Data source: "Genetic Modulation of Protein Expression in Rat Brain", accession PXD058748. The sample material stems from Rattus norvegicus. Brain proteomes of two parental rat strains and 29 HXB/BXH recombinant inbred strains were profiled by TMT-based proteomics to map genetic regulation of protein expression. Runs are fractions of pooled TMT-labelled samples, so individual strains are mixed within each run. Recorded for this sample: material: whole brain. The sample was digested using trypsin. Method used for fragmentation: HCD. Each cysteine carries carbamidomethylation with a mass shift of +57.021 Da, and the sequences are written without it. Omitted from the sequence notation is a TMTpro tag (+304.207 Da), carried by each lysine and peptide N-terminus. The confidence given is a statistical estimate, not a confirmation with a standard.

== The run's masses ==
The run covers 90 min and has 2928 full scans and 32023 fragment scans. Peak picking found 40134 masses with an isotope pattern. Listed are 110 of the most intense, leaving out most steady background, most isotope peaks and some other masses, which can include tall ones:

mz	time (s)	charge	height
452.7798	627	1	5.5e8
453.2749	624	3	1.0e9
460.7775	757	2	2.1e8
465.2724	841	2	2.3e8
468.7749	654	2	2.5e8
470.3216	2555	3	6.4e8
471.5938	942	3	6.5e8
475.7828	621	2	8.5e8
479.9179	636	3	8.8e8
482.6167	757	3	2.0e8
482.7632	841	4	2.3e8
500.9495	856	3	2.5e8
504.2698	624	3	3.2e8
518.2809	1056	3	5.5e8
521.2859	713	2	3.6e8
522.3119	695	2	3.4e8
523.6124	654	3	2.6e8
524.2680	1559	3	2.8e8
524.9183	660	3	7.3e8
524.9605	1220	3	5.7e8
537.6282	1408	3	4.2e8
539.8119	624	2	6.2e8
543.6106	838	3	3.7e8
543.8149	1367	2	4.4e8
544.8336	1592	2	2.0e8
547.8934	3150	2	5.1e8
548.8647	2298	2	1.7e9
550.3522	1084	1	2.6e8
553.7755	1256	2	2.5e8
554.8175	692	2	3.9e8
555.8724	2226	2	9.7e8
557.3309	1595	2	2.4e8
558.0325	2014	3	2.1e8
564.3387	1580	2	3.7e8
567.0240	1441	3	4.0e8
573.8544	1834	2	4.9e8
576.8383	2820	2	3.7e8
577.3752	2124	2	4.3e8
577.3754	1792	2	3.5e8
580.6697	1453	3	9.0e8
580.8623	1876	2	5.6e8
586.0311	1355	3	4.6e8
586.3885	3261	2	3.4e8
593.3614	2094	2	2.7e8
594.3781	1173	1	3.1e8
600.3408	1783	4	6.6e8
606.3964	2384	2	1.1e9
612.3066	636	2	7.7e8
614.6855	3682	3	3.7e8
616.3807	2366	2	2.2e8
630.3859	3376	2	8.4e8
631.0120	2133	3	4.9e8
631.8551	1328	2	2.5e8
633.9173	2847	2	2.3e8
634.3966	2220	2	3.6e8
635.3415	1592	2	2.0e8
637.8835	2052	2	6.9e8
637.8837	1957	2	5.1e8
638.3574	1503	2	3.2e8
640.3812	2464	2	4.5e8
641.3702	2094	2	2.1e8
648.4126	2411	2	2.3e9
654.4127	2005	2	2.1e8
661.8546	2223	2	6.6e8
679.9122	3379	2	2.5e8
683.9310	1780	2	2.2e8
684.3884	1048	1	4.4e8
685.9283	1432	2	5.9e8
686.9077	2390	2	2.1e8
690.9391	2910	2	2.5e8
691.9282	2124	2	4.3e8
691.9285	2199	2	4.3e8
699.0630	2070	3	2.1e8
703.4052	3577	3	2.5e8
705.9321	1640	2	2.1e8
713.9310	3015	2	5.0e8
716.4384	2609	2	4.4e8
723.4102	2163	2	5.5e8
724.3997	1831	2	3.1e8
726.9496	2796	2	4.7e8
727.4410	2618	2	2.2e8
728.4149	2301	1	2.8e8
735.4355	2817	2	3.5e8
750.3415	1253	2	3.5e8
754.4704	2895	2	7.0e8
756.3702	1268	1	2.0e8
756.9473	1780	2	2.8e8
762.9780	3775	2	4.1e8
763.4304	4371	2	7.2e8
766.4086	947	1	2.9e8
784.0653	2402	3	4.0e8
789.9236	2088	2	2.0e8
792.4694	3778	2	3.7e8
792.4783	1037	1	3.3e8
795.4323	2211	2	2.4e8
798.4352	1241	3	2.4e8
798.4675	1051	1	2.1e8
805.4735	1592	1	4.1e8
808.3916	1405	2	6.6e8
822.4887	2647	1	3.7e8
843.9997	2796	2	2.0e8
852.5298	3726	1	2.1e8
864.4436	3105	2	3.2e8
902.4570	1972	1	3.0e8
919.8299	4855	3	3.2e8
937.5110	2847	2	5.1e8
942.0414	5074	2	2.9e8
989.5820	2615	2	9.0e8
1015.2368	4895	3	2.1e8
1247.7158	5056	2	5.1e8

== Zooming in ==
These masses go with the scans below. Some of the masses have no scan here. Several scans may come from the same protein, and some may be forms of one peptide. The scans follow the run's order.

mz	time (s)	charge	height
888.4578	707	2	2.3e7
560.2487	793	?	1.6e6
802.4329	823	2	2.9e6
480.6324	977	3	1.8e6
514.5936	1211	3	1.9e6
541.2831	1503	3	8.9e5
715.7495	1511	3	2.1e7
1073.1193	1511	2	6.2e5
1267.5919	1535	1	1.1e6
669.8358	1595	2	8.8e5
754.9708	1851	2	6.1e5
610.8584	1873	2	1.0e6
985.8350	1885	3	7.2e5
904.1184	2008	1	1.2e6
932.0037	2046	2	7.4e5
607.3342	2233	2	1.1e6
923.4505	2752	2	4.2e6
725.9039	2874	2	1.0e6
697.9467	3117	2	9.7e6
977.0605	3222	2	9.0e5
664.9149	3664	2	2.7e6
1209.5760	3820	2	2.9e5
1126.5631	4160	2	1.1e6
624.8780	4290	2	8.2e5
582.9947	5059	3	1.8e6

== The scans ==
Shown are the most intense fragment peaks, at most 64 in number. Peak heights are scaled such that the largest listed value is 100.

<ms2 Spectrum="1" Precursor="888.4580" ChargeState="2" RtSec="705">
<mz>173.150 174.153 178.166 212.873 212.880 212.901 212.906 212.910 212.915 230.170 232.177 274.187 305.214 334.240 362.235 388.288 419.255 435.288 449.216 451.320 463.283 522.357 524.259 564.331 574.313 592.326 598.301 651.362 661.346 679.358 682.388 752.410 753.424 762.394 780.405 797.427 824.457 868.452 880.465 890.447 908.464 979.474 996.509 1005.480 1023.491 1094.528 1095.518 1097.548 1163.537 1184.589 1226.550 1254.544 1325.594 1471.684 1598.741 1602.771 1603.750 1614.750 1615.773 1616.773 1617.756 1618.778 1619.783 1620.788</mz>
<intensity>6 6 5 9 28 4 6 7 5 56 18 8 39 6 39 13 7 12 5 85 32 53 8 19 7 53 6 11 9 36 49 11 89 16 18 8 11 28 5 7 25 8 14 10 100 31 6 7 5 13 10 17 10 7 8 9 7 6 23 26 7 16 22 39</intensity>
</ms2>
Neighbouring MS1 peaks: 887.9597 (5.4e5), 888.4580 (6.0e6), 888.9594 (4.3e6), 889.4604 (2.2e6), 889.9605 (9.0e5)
Proposed sequence: GTESTQDACAK [confident]
Protein: Ankyrin repeat and sterile alpha motif domain-containing protein 1B (Anks1b, P0C6S7)
Fragment ions: whole tag at 305.21; a1 at 334.24; b1 at 362.24; a2 at 435.29; y1 at 451.32; b2 at 463.28; y2 at 522.36; a3 at 564.33; b3-H2O at 574.31; b3 at 592.33; a4 at 651.36; b4-H2O at 661.35; b4 at 679.36; y3 at 682.39; a5 at 752.41; y4 at 753.42; b5-H2O at 762.39; b5 at 780.41; y5 at 868.45; a6 at 880.47; b6-H2O at 890.45; b6 at 908.46; y6-NH3 at 979.47; y6 at 996.51; b7-H2O at 1005.48; b7 at 1023.49; b8 at 1094.53; y7 at 1097.55; y8 at 1184.59; b10 at 1325.59

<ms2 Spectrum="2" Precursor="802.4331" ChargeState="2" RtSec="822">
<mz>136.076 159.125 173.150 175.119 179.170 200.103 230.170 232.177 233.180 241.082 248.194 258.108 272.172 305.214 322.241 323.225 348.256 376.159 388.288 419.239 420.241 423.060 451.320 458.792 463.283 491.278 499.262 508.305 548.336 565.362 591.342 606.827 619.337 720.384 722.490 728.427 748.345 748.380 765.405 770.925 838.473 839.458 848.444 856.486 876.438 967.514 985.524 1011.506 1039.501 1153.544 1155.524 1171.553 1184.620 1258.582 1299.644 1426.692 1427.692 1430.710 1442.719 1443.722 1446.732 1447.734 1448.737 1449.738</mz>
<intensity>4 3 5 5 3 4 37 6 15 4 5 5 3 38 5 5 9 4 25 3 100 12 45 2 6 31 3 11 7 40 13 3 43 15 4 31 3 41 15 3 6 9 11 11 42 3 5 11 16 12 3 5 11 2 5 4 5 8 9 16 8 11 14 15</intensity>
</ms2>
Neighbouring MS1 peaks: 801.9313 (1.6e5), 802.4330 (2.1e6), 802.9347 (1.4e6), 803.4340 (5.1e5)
Proposed sequence: DAQEQYNK [confident]
Protein: Protein diaphanous homolog 1 (Diaph1, F1M775)
Fragment ions: immonium Y at 136.08; internal AQ at 200.10; internal QE at 258.11; whole tag at 305.21; b1 at 420.24; y1 at 451.32; a2 at 463.28; b2 at 491.28; y2-NH3 at 548.34; y2 at 565.36; a3 at 591.34; b3 at 619.34; a4 at 720.38; y3 at 728.43; b4 at 748.38; y4-H2O at 838.47; y4-NH3 at 839.46; a5 at 848.44; y4 at 856.49; b5 at 876.44; y5-H2O at 967.51; y5 at 985.52; a6 at 1011.51; b6 at 1039.50; b7 at 1153.54; y7 at 1184.62

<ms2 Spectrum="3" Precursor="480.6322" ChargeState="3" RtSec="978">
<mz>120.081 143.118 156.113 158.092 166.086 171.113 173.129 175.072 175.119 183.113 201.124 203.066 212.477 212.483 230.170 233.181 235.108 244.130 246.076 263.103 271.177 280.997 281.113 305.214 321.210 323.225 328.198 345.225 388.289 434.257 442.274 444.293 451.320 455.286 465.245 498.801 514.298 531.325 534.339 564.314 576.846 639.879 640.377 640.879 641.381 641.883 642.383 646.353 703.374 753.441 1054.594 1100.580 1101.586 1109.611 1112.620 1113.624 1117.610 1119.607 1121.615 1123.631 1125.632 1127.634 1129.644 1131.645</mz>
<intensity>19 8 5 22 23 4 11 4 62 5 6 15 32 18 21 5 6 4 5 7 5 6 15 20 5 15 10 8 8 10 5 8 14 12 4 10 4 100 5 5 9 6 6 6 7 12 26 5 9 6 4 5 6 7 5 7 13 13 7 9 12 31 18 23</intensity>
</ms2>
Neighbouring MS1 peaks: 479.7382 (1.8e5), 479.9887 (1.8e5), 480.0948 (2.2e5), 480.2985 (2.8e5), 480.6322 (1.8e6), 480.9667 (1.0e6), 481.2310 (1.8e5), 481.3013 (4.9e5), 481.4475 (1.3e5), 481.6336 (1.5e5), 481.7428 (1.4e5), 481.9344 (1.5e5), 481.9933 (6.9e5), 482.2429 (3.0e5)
Proposed sequence: KGDSVGLR [confident]
Protein: Tight junction protein ZO-1 (Tjp1, A0A0G2K2P5)
Fragment ions: y1-NH3 at 158.09; y1 at 175.12; internal SVG at 244.13; y2-NH3 at 271.18; whole tag at 305.21; y3-NH3 at 328.20; y3 at 345.23; y4 at 444.29; b3^2 at 455.29; b4^2 at 498.80; y5-NH3 at 514.30; y5 at 531.33; b6^2 at 576.85; y6 at 646.35; y7 at 703.37

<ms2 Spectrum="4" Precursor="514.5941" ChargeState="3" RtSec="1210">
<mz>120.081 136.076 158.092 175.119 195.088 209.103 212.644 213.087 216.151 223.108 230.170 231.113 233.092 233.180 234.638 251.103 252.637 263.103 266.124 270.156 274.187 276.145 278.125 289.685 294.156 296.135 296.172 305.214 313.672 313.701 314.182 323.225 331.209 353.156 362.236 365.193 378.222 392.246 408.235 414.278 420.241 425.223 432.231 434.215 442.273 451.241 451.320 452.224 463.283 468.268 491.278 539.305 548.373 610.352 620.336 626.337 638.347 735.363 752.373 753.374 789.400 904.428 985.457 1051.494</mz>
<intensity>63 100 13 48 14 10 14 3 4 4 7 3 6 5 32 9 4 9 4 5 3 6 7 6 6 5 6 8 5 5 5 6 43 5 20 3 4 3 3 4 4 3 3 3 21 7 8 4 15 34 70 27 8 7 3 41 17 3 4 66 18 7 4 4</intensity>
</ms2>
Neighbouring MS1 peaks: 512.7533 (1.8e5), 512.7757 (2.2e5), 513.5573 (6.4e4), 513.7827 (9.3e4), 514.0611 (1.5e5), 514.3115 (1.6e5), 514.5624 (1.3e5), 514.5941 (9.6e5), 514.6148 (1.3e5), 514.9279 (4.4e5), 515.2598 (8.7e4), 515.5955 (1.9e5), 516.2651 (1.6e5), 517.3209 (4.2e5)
Proposed sequence: GEFDYSAHGVR [confident]
Protein: Transmembrane protein 151A (Tmem151a, M0RAG0)
Fragment ions: immonium F at 120.08; immonium Y at 136.08; y1-NH3 at 158.09; y1 at 175.12; internal HG at 195.09; internal AH at 209.10; internal YS-CO at 223.11; internal YS-H2O at 233.09; y4^2 at 234.64; internal YS at 251.10; internal FD at 263.10; internal AHG at 266.12; y5^2 at 270.16; y2 at 274.19; internal SAH-H2O at 278.13; internal HGV at 294.16; internal SAH at 296.14; whole tag at 305.21; y6^2 at 313.67; y3-NH3 at 314.18; y3 at 331.21; internal SAHG at 353.16; b1 at 362.24; internal AHGV at 365.19; y4-NH3 at 451.24; a2 at 463.28; y4 at 468.27; b2 at 491.28; y5 at 539.31; a3 at 610.35; b3-H2O at 620.34; y6 at 626.34; b3 at 638.35; b4-H2O at 735.36; b4 at 753.37; y7 at 789.40; y8 at 904.43; b6-H2O at 985.46; y9 at 1051.49

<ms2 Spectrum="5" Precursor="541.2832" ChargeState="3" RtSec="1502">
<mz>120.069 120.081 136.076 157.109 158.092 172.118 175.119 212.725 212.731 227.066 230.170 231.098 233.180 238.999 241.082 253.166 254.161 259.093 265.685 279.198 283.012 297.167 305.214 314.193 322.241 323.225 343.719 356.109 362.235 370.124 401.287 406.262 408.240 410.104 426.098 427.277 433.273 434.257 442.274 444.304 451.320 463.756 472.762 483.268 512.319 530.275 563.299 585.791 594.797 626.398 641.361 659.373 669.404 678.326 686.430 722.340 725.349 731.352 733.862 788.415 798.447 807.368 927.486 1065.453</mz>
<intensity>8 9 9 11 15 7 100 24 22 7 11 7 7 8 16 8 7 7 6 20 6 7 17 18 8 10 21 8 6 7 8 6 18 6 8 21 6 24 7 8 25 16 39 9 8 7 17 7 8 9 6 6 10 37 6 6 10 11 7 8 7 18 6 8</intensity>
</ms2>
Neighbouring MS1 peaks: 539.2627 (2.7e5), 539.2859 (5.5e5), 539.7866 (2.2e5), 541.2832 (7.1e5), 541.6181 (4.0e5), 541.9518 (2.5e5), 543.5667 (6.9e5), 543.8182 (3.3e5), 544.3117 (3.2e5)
Proposed sequence: EEDEEELLRR [confident]
Protein: Actin-binding LIM protein 1 (Ablim1, A0A8I5Y6A1)
Fragment ions: y1-H2O at 157.11; y1-NH3 at 158.09; y1 at 175.12; internal EE-CO at 231.10; internal EE-H2O at 241.08; internal EE at 259.09; y4^2 at 279.20; whole tag at 305.21; y2-NH3 at 314.19; y5^2 at 343.72; a1 at 406.26; y6^2 at 408.24; y3-NH3 at 427.28; b1 at 434.26; y3 at 444.30; y7-H2O^2 at 463.76; y7^2 at 472.76; internal ELLR at 512.32; y8^2 at 530.28; b2 at 563.30; y9-H2O^2 at 585.79; y9^2 at 594.80; y5-NH3 at 669.40; b3 at 678.33; y5 at 686.43; y6-NH3 at 798.45; b4 at 807.37; y7-NH3 at 927.49; b6 at 1065.45

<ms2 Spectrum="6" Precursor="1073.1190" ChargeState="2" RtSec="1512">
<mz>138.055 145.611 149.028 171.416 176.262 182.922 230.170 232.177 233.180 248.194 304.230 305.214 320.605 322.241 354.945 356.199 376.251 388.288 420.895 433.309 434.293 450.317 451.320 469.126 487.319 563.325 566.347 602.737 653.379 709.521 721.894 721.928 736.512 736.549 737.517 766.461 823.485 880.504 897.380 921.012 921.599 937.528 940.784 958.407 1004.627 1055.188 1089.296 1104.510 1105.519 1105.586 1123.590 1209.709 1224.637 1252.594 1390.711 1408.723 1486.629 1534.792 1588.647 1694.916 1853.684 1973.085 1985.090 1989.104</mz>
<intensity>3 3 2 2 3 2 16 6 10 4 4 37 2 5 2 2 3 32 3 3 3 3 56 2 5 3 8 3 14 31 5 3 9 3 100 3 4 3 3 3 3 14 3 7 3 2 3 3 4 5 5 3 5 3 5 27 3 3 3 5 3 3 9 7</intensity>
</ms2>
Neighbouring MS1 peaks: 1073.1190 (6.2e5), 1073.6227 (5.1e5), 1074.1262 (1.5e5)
Proposed sequence: KPSTGEGGGLSDK [confident]
Protein: CD99 antigen-like protein 2 (Cd99l2, Q8R1R5)
Fragment ions: whole tag at 305.21; y1-H2O at 433.31; y1-NH3 at 434.29; y1 at 451.32; y2 at 566.35; y3 at 653.38; a1 at 709.52; b1 at 737.52; y4 at 766.46; y5 at 823.49; y6 at 880.50; b3 at 921.60; y7 at 937.53; y9-H2O at 1105.59; y9 at 1123.59; y10 at 1224.64; y12-H2O at 1390.71; y12 at 1408.72; b12 at 1694.92

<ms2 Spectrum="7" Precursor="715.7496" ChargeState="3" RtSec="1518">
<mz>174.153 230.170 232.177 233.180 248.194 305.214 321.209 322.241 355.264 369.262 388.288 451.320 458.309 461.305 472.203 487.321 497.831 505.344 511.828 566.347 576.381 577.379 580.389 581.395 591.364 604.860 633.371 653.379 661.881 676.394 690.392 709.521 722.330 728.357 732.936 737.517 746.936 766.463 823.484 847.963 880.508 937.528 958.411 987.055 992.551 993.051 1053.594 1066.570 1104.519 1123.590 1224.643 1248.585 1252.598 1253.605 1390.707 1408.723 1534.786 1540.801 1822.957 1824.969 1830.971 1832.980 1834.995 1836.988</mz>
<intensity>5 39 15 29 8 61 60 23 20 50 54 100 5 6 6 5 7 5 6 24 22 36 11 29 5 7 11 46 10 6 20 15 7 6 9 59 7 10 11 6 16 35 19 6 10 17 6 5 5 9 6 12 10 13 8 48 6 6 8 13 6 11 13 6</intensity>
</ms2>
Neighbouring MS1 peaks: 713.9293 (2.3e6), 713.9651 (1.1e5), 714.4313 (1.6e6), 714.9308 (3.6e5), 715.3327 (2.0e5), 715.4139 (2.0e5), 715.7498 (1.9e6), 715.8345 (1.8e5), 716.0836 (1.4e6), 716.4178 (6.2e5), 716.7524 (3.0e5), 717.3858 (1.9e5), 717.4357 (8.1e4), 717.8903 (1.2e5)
The same neutral mass as scan 6, in a different charge state and at about the same time. The peaks in common include scan 6's y3, y4, y5, y6, y7, y9, y10 and y12.
Proposed sequence: KPSTGEGGGLSDK [confident]
Protein: CD99 antigen-like protein 2 (Cd99l2, Q8R1R5)
Fragment ions: whole tag at 305.21; b1^2 at 369.26; y1 at 451.32; b3^2 at 461.31; internal PSTGE at 472.20; b4^2 at 511.83; y2 at 566.35; b6^2 at 604.86; b7^2 at 633.37; y3 at 653.38; b8^2 at 661.88; b9^2 at 690.39; a1 at 709.52; b1 at 737.52; b10^2 at 746.94; y4 at 766.46; y5 at 823.48; b12^2 at 847.96; y6 at 880.51; y7 at 937.53; y8 at 1066.57; y9 at 1123.59; y10 at 1224.64; y12-H2O at 1390.71; y12 at 1408.72

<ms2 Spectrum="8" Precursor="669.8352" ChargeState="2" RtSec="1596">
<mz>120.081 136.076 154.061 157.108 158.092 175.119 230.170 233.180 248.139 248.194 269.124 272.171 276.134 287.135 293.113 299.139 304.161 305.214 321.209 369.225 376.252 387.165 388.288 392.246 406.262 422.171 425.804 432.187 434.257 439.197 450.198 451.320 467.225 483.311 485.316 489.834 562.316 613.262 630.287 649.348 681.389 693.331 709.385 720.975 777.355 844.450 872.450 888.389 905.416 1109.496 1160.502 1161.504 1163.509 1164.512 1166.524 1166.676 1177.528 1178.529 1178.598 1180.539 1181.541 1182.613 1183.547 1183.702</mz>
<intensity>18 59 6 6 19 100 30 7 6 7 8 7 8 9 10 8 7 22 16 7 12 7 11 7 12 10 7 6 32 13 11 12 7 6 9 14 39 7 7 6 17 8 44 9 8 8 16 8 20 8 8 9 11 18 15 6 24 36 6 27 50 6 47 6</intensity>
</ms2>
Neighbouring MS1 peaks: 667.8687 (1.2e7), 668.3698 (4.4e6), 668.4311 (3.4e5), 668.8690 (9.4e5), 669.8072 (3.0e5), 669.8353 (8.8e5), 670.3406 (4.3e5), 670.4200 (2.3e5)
Proposed sequence: EQFYYER [confident]
Protein: MAM domain-containing glycosylphosphatidylinositol anchor protein 2 (Mdga2, P60756)
Fragment ions: immonium F at 120.08; immonium Y at 136.08; y1-H2O at 157.11; y1-NH3 at 158.09; y1 at 175.12; internal QF-CO at 248.14; internal QF at 276.13; y2-NH3 at 287.14; internal YE at 293.11; y2 at 304.16; whole tag at 305.21; a1 at 406.26; b1 at 434.26; internal QFY at 439.20; y3-NH3 at 450.20; y3 at 467.23; b2 at 562.32; y4-NH3 at 613.26; y4 at 630.29; a3 at 681.39; b3 at 709.39; y5 at 777.36; a4 at 844.45; b4 at 872.45; y6-NH3 at 888.39; y6 at 905.42

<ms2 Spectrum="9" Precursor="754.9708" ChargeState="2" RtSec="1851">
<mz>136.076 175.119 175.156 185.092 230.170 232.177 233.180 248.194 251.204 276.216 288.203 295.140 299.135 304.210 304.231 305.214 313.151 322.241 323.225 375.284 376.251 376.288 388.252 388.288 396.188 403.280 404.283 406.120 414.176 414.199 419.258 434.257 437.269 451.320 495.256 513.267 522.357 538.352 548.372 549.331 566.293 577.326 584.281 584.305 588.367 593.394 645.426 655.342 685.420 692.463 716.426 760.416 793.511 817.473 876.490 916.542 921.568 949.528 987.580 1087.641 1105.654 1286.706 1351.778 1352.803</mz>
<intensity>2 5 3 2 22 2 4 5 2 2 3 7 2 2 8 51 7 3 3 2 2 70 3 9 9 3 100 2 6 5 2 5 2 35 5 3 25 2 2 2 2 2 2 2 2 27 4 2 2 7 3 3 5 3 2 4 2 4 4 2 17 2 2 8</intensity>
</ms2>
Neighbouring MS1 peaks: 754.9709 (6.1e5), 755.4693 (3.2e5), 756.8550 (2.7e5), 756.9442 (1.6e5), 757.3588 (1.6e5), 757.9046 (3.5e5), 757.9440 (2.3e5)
Proposed sequence: VPSQTVAAK [confident]
Protein: DNA topoisomerase 2 (Top2b, A0A8I5Y7L4)
Fragment ions: internal PS at 185.09; internal PSQ-H2O at 295.14; whole tag at 305.21; internal PSQ at 313.15; a1 at 376.29; y5-H2O^2 at 388.25; b1 at 404.28; internal PSQT at 414.20; y1 at 451.32; internal PSQTV at 513.27; y2 at 522.36; internal PSQTVA at 584.31; b3 at 588.37; y3 at 593.39; y4 at 692.46; b4 at 716.43; y5 at 793.51; b5 at 817.47; b6 at 916.54; y6 at 921.57; b7 at 987.58; y8-H2O at 1087.64; y8 at 1105.65

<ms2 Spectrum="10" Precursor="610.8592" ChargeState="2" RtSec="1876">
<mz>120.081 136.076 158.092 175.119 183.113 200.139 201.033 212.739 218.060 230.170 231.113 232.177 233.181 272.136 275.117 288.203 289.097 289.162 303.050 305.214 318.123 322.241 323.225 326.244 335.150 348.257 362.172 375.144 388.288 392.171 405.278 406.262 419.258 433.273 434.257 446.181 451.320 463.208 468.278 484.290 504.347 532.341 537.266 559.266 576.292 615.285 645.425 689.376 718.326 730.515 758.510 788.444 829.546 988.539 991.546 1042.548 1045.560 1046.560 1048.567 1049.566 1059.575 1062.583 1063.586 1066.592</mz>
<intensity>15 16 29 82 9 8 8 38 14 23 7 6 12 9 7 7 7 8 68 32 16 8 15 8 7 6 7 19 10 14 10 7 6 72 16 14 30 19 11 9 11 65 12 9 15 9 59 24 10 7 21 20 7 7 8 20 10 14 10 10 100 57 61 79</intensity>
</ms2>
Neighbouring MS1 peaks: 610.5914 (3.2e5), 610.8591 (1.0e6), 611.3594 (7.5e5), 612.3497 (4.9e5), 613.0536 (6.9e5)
Proposed sequence: QVLLAGCR [confident]
Protein: 1-phosphatidylinositol 4,5-bisphosphate phosphodiesterase beta-4 (Plcb4, Q9QW07)
Fragment ions: y1-NH3 at 158.09; y1 at 175.12; internal AGC at 289.10; whole tag at 305.21; y2-NH3 at 318.12; internal VLL at 326.24; y2 at 335.15; y3-NH3 at 375.14; y3 at 392.17; a1 at 405.28; b1 at 433.27; y4-NH3 at 446.18; y4 at 463.21; a2 at 504.35; b2 at 532.34; y5-NH3 at 559.27; y5 at 576.29; b3 at 645.43; y6 at 689.38; a4 at 730.52; b4 at 758.51; y7 at 788.44; b5 at 829.55

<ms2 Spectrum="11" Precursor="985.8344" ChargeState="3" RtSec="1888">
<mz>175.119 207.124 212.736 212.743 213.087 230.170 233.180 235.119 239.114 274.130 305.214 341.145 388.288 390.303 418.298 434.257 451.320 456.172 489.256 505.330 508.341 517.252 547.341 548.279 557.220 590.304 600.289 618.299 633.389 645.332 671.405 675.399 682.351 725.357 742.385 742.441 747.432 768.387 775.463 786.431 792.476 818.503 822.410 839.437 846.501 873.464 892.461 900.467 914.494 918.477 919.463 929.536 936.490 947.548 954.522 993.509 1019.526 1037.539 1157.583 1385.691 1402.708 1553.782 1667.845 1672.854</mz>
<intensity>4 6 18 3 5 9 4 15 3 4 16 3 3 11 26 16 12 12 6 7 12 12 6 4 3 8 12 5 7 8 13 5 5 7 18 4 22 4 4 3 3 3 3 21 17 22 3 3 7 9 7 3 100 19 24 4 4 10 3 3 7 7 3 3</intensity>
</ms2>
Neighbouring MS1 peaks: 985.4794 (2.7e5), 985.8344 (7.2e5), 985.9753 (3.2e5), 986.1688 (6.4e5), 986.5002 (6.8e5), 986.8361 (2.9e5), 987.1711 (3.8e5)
Proposed sequence: ISQNVTPDQDPAGGPHTPPPPGTAGSR [confident]
Protein: Family with sequence similarity 114, member A1 (Fam114a1, A0A8I5ZXD6)
Fragment ions: y1 at 175.12; internal PH-CO at 207.12; internal PD at 213.09; internal PH at 235.12; internal HT at 239.11; whole tag at 305.21; internal PDQ at 341.15; a1 at 390.30; b1 at 418.30; internal PDQD at 456.17; b2 at 505.33; internal PAGGPH at 517.25; y6 at 548.28; b3 at 633.39; y7 at 645.33; y8-NH3 at 725.36; y8 at 742.39; b4 at 747.43; y17-H2O^2 at 768.39; a5 at 818.50; y9-NH3 at 822.41; y9 at 839.44; b5 at 846.50; y10-H2O at 918.48; y10-NH3 at 919.46; b6-H2O at 929.54; y10 at 936.49; b6 at 947.55; y11-H2O at 1019.53; y11 at 1037.54; y15 at 1385.69; b10 at 1402.71; y17 at 1553.78

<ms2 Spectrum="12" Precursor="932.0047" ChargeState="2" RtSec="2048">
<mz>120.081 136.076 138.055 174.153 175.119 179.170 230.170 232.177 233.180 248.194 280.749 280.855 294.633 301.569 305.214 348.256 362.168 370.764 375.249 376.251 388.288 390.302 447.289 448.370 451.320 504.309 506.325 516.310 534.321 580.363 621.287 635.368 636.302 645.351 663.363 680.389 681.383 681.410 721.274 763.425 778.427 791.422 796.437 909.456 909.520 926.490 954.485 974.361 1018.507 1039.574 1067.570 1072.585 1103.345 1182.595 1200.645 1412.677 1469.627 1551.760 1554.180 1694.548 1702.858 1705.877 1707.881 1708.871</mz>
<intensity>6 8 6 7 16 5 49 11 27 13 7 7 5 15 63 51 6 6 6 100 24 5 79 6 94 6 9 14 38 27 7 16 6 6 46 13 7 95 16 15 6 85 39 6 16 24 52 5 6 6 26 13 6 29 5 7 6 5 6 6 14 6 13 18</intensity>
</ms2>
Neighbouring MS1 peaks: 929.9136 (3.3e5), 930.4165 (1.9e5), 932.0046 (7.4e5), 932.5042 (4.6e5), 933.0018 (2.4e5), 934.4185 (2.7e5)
Proposed sequence: AASEQYIDTEK [confident]
Protein: Intersectin 2 (Itsn2, A0A8I6A8K6)
Fragment ions: immonium Y at 136.08; whole tag at 305.21; a1 at 348.26; b1 at 376.25; b2 at 447.29; y1 at 451.32; a3 at 506.33; b3-H2O at 516.31; b3 at 534.32; y2 at 580.36; a4 at 635.37; b4-H2O at 645.35; b4 at 663.36; y3 at 681.41; a5 at 763.43; y4-H2O at 778.43; b5 at 791.42; y4 at 796.44; y5 at 909.52; a6 at 926.49; b6 at 954.49; a7 at 1039.57; b7 at 1067.57; y6 at 1072.59; b8 at 1182.60; y7 at 1200.65; b10 at 1412.68

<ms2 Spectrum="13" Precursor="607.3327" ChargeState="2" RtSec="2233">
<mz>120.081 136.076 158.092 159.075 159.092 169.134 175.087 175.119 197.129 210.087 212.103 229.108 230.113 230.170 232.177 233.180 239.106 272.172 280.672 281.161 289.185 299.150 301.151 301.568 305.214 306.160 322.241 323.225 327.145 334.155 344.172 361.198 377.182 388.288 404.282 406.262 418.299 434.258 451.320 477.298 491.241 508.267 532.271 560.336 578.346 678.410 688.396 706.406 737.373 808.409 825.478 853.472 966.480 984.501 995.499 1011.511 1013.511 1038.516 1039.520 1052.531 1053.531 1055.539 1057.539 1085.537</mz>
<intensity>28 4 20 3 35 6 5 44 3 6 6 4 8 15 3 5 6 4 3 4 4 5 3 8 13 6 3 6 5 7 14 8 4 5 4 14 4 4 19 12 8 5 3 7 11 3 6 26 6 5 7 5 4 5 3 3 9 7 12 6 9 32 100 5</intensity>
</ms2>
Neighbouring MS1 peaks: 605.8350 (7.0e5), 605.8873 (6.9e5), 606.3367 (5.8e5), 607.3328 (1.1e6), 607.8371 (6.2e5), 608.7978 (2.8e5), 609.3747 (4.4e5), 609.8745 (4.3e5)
Proposed sequence: TATQFWR [fairly confident]
Protein: Protein disulfide-isomerase A4 (Pdia4, A6K0C9)
Fragment ions: immonium F at 120.08; y1-NH3 at 158.09; immonium W at 159.09; y1 at 175.12; internal ATQ at 301.15; whole tag at 305.21; y2-NH3 at 344.17; y2 at 361.20; internal TQF at 377.18; b1 at 406.26; b2 at 477.30; y3-NH3 at 491.24; y3 at 508.27; b3-H2O at 560.34; b3 at 578.35; a4 at 678.41; b4-H2O at 688.40; b4 at 706.41; y5 at 737.37; y6 at 808.41; a5 at 825.48; b5 at 853.47

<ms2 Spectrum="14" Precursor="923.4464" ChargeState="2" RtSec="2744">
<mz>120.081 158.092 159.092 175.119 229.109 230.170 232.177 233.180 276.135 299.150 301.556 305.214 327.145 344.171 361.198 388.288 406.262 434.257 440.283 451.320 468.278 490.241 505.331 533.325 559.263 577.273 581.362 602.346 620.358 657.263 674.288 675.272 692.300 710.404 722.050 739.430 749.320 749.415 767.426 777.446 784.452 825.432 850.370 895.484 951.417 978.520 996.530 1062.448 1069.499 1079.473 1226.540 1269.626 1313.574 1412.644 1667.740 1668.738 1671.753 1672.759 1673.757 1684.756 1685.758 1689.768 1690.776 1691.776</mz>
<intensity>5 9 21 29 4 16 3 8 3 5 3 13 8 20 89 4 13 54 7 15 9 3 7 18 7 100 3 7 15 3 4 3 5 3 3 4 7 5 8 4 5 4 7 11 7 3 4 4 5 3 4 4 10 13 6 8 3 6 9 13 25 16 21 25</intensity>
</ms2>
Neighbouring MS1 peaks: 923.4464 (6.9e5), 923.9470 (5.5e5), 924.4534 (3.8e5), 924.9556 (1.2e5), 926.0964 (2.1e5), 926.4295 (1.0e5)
Proposed sequence: EVSFQTTGDSEWR [confident]
Protein: Complement component 1 Q subcomponent-binding protein, mitochondrial (C1qbp, O35796)
Fragment ions: immonium F at 120.08; y1-NH3 at 158.09; immonium W at 159.09; y1 at 175.12; internal FQ at 276.14; whole tag at 305.21; y2-NH3 at 344.17; y2 at 361.20; a1 at 406.26; b1 at 434.26; y3 at 490.24; a2 at 505.33; b2 at 533.33; y4-H2O at 559.26; y4 at 577.27; b3-H2O at 602.35; b3 at 620.36; y5-H2O at 674.29; y5-NH3 at 675.27; y5 at 692.30; a4 at 739.43; y6 at 749.32; b4-H2O at 749.42; b4 at 767.43; y7 at 850.37; b5 at 895.48; y8 at 951.42; b6-H2O at 978.52; b6 at 996.53; y9-NH3 at 1062.45; y9 at 1079.47; y10 at 1226.54; b9 at 1269.63; y11 at 1313.57; y12 at 1412.64

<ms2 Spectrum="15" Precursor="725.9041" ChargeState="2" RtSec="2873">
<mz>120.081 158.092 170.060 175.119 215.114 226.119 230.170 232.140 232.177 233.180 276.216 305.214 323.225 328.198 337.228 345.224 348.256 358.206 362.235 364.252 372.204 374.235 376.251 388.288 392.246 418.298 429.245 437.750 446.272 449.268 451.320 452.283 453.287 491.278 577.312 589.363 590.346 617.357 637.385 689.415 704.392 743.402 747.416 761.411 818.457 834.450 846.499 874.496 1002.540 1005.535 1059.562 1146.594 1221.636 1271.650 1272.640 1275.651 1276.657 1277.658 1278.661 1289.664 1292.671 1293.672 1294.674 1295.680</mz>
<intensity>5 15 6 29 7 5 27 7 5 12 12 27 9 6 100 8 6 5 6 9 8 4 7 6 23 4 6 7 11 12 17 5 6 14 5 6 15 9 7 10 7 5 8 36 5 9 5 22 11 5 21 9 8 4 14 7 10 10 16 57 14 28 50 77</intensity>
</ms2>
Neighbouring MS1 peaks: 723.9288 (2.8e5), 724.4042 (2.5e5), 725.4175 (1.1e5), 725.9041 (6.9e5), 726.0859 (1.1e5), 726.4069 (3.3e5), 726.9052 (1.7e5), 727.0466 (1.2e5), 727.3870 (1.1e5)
Proposed sequence: SGPASGLMTLGR [confident]
Protein: Disks large-associated protein 4 (Dlgap4, P97839)
Fragment ions: y1-NH3 at 158.09; y1 at 175.12; y2-NH3 at 215.11; internal GPA at 226.12; y2 at 232.14; whole tag at 305.21; y3-NH3 at 328.20; y3 at 345.22; a1 at 364.25; b1 at 392.25; y4-NH3 at 429.25; y4 at 446.27; b2 at 449.27; y5 at 577.31; a4 at 589.36; b4 at 617.36; b5 at 704.39; b6-H2O at 743.40; y7 at 747.42; b6 at 761.41; y8 at 834.45; a7 at 846.50; b7 at 874.50; y10 at 1002.54; b8 at 1005.54; y11 at 1059.56

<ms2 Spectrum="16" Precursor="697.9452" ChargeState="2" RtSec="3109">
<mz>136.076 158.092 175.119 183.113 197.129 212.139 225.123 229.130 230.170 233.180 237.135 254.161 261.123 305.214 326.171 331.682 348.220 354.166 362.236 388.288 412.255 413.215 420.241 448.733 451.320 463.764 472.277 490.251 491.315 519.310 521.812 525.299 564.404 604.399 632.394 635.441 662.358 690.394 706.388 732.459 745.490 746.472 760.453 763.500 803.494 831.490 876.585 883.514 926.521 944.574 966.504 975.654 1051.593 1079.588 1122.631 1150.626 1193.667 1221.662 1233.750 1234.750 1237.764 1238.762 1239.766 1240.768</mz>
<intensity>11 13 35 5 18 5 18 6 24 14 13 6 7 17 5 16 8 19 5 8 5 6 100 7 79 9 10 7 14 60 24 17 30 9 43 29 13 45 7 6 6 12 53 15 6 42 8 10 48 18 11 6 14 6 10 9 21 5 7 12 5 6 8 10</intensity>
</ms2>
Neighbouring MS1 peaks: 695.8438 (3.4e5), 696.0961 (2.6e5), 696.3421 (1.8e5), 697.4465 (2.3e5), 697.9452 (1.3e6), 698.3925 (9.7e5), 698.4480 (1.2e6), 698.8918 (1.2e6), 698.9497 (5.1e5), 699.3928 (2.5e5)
Proposed sequence: DVIQAIK [confident]
Protein: 1-phosphatidylinositol 4,5-bisphosphate phosphodiesterase beta-4 (Plcb4, Q9QW07)
Fragment ions: whole tag at 305.21; internal VIQA at 412.26; b1 at 420.24; y1 at 451.32; a2 at 491.32; b2 at 519.31; y2 at 564.40; a3 at 604.40; b3 at 632.39; y3 at 635.44; a4 at 732.46; y4-H2O at 745.49; y4-NH3 at 746.47; b4 at 760.45; y4 at 763.50; a5 at 803.49; b5 at 831.49; y5 at 876.59; b6 at 944.57; y6 at 975.65

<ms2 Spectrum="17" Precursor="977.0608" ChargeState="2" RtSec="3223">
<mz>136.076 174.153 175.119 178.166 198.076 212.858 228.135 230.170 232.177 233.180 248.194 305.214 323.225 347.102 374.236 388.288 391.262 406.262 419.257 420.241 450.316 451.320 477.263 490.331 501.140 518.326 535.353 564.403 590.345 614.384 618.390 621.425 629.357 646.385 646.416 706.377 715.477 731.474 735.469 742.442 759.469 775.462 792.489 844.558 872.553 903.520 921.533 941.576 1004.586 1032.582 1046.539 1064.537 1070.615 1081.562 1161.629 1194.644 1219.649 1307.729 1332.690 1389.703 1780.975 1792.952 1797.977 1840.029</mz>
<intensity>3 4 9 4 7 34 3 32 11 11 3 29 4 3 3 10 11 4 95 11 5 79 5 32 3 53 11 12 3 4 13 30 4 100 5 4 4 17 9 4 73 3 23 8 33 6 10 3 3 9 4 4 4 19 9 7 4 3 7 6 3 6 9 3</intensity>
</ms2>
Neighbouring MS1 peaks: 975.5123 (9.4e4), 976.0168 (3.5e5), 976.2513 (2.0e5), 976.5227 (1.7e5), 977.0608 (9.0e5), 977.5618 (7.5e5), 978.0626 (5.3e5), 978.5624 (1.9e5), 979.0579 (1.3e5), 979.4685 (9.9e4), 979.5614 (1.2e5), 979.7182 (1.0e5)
Proposed sequence: NVQLICEGNGLK [confident]
Protein: Kinesin-associated protein 3 (Kifap3, A0A0G2K0P1)
Fragment ions: internal VQ at 228.14; whole tag at 305.21; internal CEG at 347.10; a1 at 391.26; b1 at 419.26; y1 at 451.32; a2 at 490.33; b2 at 518.33; y2 at 564.40; a3 at 618.39; y3 at 621.43; b3-NH3 at 629.36; b3 at 646.39; a4 at 731.47; y4 at 735.47; b4-NH3 at 742.44; b4 at 759.47; y5-NH3 at 775.46; y5 at 792.49; a5 at 844.56; b5 at 872.55; y6-H2O at 903.52; y6 at 921.53; a6 at 1004.59; b6 at 1032.58; y7-NH3 at 1064.54; y7 at 1081.56; b7 at 1161.63; y8 at 1194.64; y9 at 1307.73; b9 at 1332.69; b10 at 1389.70

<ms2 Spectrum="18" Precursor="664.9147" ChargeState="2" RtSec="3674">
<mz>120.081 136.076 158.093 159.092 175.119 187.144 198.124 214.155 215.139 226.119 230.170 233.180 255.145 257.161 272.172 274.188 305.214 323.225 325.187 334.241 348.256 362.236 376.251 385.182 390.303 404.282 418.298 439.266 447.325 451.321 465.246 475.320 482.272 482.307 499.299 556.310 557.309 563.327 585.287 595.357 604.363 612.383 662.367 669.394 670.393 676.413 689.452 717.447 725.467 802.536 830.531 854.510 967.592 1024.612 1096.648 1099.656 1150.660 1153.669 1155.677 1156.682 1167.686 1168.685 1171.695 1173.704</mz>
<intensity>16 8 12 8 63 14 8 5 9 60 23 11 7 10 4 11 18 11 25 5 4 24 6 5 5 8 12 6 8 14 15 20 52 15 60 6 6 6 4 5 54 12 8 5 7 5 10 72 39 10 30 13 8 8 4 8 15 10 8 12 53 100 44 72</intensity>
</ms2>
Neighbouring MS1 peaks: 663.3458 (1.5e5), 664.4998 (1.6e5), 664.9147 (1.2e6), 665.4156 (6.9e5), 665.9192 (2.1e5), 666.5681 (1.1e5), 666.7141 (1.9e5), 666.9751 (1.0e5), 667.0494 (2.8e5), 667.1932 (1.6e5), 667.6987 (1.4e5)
Proposed sequence: GIELIPQVR [confident]
Protein: 1-phosphatidylinositol 4,5-bisphosphate phosphodiesterase beta-4 (Plcb4, Q9QW07)
Fragment ions: y1-NH3 at 158.09; y1 at 175.12; internal PQ-CO at 198.12; internal PQ at 226.12; y2-NH3 at 257.16; y2 at 274.19; whole tag at 305.21; internal PQV at 325.19; a1 at 334.24; b1 at 362.24; a2 at 447.33; b2 at 475.32; y4-NH3 at 482.27; y4 at 499.30; y5-NH3 at 595.36; b3 at 604.36; y5 at 612.38; a4 at 689.45; b4 at 717.45; y6 at 725.47; a5 at 802.54; b5 at 830.53; y7 at 854.51; y8 at 967.59

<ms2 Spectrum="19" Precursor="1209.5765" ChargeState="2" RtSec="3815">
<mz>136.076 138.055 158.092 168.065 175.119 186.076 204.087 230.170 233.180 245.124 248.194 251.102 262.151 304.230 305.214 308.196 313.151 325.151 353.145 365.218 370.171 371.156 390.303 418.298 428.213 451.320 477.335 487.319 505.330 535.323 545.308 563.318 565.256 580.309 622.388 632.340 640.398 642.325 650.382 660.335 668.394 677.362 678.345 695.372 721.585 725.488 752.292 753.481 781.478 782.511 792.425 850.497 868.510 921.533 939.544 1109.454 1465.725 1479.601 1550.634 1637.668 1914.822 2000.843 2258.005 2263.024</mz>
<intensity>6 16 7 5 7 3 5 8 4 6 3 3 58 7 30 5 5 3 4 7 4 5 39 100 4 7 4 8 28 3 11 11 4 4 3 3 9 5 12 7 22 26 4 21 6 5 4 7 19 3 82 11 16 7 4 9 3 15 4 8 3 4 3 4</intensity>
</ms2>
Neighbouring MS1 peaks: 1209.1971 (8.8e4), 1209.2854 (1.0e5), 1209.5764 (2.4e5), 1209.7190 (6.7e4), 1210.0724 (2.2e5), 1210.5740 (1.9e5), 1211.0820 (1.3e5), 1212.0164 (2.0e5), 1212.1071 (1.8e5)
Proposed sequence: LSYLSAPGSEYSMYSTDSR [confident]
Protein: Tight junction protein ZO-1 (Tjp1, A0A0G2K2P5)
Fragment ions: immonium Y at 136.08; y1-NH3 at 158.09; y1 at 175.12; y2-NH3 at 245.12; internal SY at 251.10; y2 at 262.15; whole tag at 305.21; internal SAPG at 313.15; internal PGSE at 371.16; a1 at 390.30; b1 at 418.30; a2 at 477.34; b2-H2O at 487.32; b2 at 505.33; y5 at 565.26; a3 at 640.40; b3-H2O at 650.38; b3 at 668.39; a4 at 753.48; b4 at 781.48; b5-H2O at 850.50; b5 at 868.51; b6-H2O at 921.53; b6 at 939.54; y9 at 1109.45; y13 at 1479.60; y14 at 1550.63; y15 at 1637.67; y18 at 2000.84

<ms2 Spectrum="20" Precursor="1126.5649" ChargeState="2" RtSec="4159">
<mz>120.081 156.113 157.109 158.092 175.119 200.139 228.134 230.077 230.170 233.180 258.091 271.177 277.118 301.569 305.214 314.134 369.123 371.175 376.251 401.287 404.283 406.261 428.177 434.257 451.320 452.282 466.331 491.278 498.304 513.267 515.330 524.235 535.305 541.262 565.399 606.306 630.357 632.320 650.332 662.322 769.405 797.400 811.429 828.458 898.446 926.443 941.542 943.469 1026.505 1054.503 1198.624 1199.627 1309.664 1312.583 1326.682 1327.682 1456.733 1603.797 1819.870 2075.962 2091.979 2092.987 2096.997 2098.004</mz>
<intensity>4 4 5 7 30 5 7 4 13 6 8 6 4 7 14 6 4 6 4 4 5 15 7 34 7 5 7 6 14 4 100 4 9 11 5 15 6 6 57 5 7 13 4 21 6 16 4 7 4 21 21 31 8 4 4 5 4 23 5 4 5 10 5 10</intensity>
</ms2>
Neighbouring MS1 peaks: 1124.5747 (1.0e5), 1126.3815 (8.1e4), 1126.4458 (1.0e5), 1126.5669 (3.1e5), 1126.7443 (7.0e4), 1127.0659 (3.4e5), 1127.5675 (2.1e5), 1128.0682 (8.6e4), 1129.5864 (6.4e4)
Proposed sequence: ETDFEQPCLPTDNLLR [confident]
Protein: Ubiquitin carboxyl-terminal hydrolase 10 (Usp10, Q3KR59)
Fragment ions: immonium F at 120.08; y1-H2O at 157.11; y1-NH3 at 158.09; y1 at 175.12; internal NL-CO at 200.14; internal NL at 228.13; internal DN at 230.08; internal PC at 258.09; y2-NH3 at 271.18; internal FE at 277.12; whole tag at 305.21; internal PTD at 314.13; internal PCL at 371.18; y3 at 401.29; a1 at 406.26; internal PTDN at 428.18; b1 at 434.26; y4-NH3 at 498.30; y4 at 515.33; b2 at 535.31; internal PTDNL at 541.26; y5 at 630.36; b3-H2O at 632.32; b3 at 650.33; a4 at 769.41; b4 at 797.40; y7-NH3 at 811.43; y7 at 828.46; a5 at 898.45; b5 at 926.44; y8 at 941.54; a6 at 1026.51; b6 at 1054.50; y10 at 1198.62; y10+i at 1199.63; y11-NH3 at 1309.66; y11 at 1326.68; y11+i at 1327.68

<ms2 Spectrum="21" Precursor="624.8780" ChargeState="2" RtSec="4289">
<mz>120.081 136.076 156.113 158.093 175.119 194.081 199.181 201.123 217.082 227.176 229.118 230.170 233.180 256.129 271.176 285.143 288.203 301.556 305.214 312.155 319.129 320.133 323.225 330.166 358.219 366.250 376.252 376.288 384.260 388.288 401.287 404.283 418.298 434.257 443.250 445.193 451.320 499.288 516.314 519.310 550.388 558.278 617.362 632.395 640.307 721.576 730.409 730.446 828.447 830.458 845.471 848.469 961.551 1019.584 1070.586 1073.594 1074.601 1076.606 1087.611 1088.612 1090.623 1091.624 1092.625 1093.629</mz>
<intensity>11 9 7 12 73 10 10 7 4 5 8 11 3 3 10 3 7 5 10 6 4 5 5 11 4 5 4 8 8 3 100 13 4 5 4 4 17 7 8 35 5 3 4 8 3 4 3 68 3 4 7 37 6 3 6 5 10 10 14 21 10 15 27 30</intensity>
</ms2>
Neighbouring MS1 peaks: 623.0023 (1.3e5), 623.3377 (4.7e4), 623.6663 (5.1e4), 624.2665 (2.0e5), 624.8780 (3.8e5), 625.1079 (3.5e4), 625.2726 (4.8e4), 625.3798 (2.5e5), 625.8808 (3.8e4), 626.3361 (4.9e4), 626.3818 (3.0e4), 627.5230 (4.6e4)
Proposed sequence: VDITDLIR [confident]
Protein: TBC1 domain family member 8B (Tbc1d8b, A0A0G2K9M5)
Fragment ions: y1-NH3 at 158.09; y1 at 175.12; internal LI-CO at 199.18; internal DI-CO at 201.12; internal TD at 217.08; internal LI at 227.18; internal DI at 229.12; y2-NH3 at 271.18; y2 at 288.20; whole tag at 305.21; internal DIT-H2O at 312.16; internal DIT at 330.17; a1 at 376.29; y3-NH3 at 384.26; y3 at 401.29; b1 at 404.28; internal ITDL at 443.25; internal DITD at 445.19; y4-NH3 at 499.29; y4 at 516.31; b2 at 519.31; y5 at 617.36; b3 at 632.40; y6 at 730.45; y7-NH3 at 828.45; b5-H2O at 830.46; y7 at 845.47; b5 at 848.47; b6 at 961.55

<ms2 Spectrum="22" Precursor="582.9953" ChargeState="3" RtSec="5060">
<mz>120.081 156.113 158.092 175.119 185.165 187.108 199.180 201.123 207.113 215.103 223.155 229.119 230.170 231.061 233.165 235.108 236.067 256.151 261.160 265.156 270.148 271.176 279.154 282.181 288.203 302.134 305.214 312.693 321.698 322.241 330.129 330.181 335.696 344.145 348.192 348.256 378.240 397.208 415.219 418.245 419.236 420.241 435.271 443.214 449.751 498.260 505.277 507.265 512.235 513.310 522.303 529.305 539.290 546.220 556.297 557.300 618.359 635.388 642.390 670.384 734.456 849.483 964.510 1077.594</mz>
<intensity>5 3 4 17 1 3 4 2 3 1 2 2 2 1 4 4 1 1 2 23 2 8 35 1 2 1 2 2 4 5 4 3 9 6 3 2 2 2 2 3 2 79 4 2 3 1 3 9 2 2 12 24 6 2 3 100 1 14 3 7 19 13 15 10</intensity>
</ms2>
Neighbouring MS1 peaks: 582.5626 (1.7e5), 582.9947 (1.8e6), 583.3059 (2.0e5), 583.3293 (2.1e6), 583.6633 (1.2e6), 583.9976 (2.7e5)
Proposed sequence: DHIIDDVISFIR [confident]
Protein: Complement component C9 (C9, Q62930)
Fragment ions: immonium F at 120.08; y1-NH3 at 158.09; y1 at 175.12; internal DV-CO at 187.11; internal IS at 201.12; internal SF-CO at 207.11; internal DV at 215.10; internal ID at 229.12; internal DD at 231.06; internal FI-CO at 233.17; internal SF at 235.11; internal FI at 261.16; b2-H2O^2 at 270.15; y2-NH3 at 271.18; b2^2 at 279.15; y2 at 288.20; whole tag at 305.21; internal DDV at 330.13; internal ISF-H2O at 330.18; b3^2 at 335.70; internal IDD at 344.15; internal ISF at 348.19; internal DVIS at 415.22; y3-NH3 at 418.25; b1 at 420.24; y3 at 435.27; internal IDDV at 443.21; b5^2 at 449.75; b6-H2O^2 at 498.26; y4-NH3 at 505.28; b6^2 at 507.27; y4 at 522.30; a2 at 529.31; b2-H2O at 539.29; b2 at 557.30; y5-NH3 at 618.36; y5 at 635.39; a3 at 642.39; b3 at 670.38; y6 at 734.46; y7 at 849.48; y8 at 964.51; y9 at 1077.59

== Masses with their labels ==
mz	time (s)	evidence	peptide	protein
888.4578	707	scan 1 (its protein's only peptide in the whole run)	GTESTQDACAK	Anks1b (rests on one peptide)
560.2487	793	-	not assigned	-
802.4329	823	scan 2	DAQEQYNK	Diaph1
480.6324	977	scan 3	KGDSVGLR	Tjp1
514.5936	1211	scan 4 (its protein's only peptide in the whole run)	GEFDYSAHGVR	Tmem151a (rests on one peptide)
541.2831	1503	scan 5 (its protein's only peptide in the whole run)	EEDEEELLRR	Ablim1 (rests on one peptide)
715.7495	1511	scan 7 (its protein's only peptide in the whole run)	KPSTGEGGGLSDK	Cd99l2 (rests on one peptide)
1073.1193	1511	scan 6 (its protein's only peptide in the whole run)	KPSTGEGGGLSDK	Cd99l2 (rests on one peptide)
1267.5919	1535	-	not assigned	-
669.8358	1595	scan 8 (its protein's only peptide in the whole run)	EQFYYER	Mdga2 (rests on one peptide)
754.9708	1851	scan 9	VPSQTVAAK	Top2b
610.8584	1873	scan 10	QVLLAGCR	Plcb4
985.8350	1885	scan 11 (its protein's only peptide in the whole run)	ISQNVTPDQDPAGGPHTPPPPGTAGSR	Fam114a1 (rests on one peptide)
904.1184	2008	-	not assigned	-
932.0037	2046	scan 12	AASEQYIDTEK	Itsn2
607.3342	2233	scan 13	TATQFWR	Pdia4
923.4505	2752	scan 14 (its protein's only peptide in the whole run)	EVSFQTTGDSEWR	C1qbp (rests on one peptide)
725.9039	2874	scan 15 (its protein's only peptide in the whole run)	SGPASGLMTLGR	Dlgap4 (rests on one peptide)
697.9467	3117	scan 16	DVIQAIK	Plcb4
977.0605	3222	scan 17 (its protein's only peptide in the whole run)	NVQLICEGNGLK	Kifap3 (rests on one peptide)
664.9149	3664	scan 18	GIELIPQVR	Plcb4
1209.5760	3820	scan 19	LSYLSAPGSEYSMYSTDSR	Tjp1
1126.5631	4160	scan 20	ETDFEQPCLPTDNLLR	Usp10
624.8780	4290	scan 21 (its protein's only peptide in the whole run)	VDITDLIR	Tbc1d8b (rests on one peptide)
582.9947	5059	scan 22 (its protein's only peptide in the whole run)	DHIIDDVISFIR	C9 (rests on one peptide)

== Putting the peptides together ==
- Scans 3 and 19: 2 peptides of Tight junction protein ZO-1 (Tjp1, A0A0G2K2P5). These scans cover residues 429-436 and 820-838 of its 1765 residues.
- Scans 10, 16 and 18: 3 peptides of 1-phosphatidylinositol 4,5-bisphosphate phosphodiesterase beta-4 (Plcb4, Q9QW07). These scans cover residues 348-355, 387-393 and 910-918 of its 1175 residues.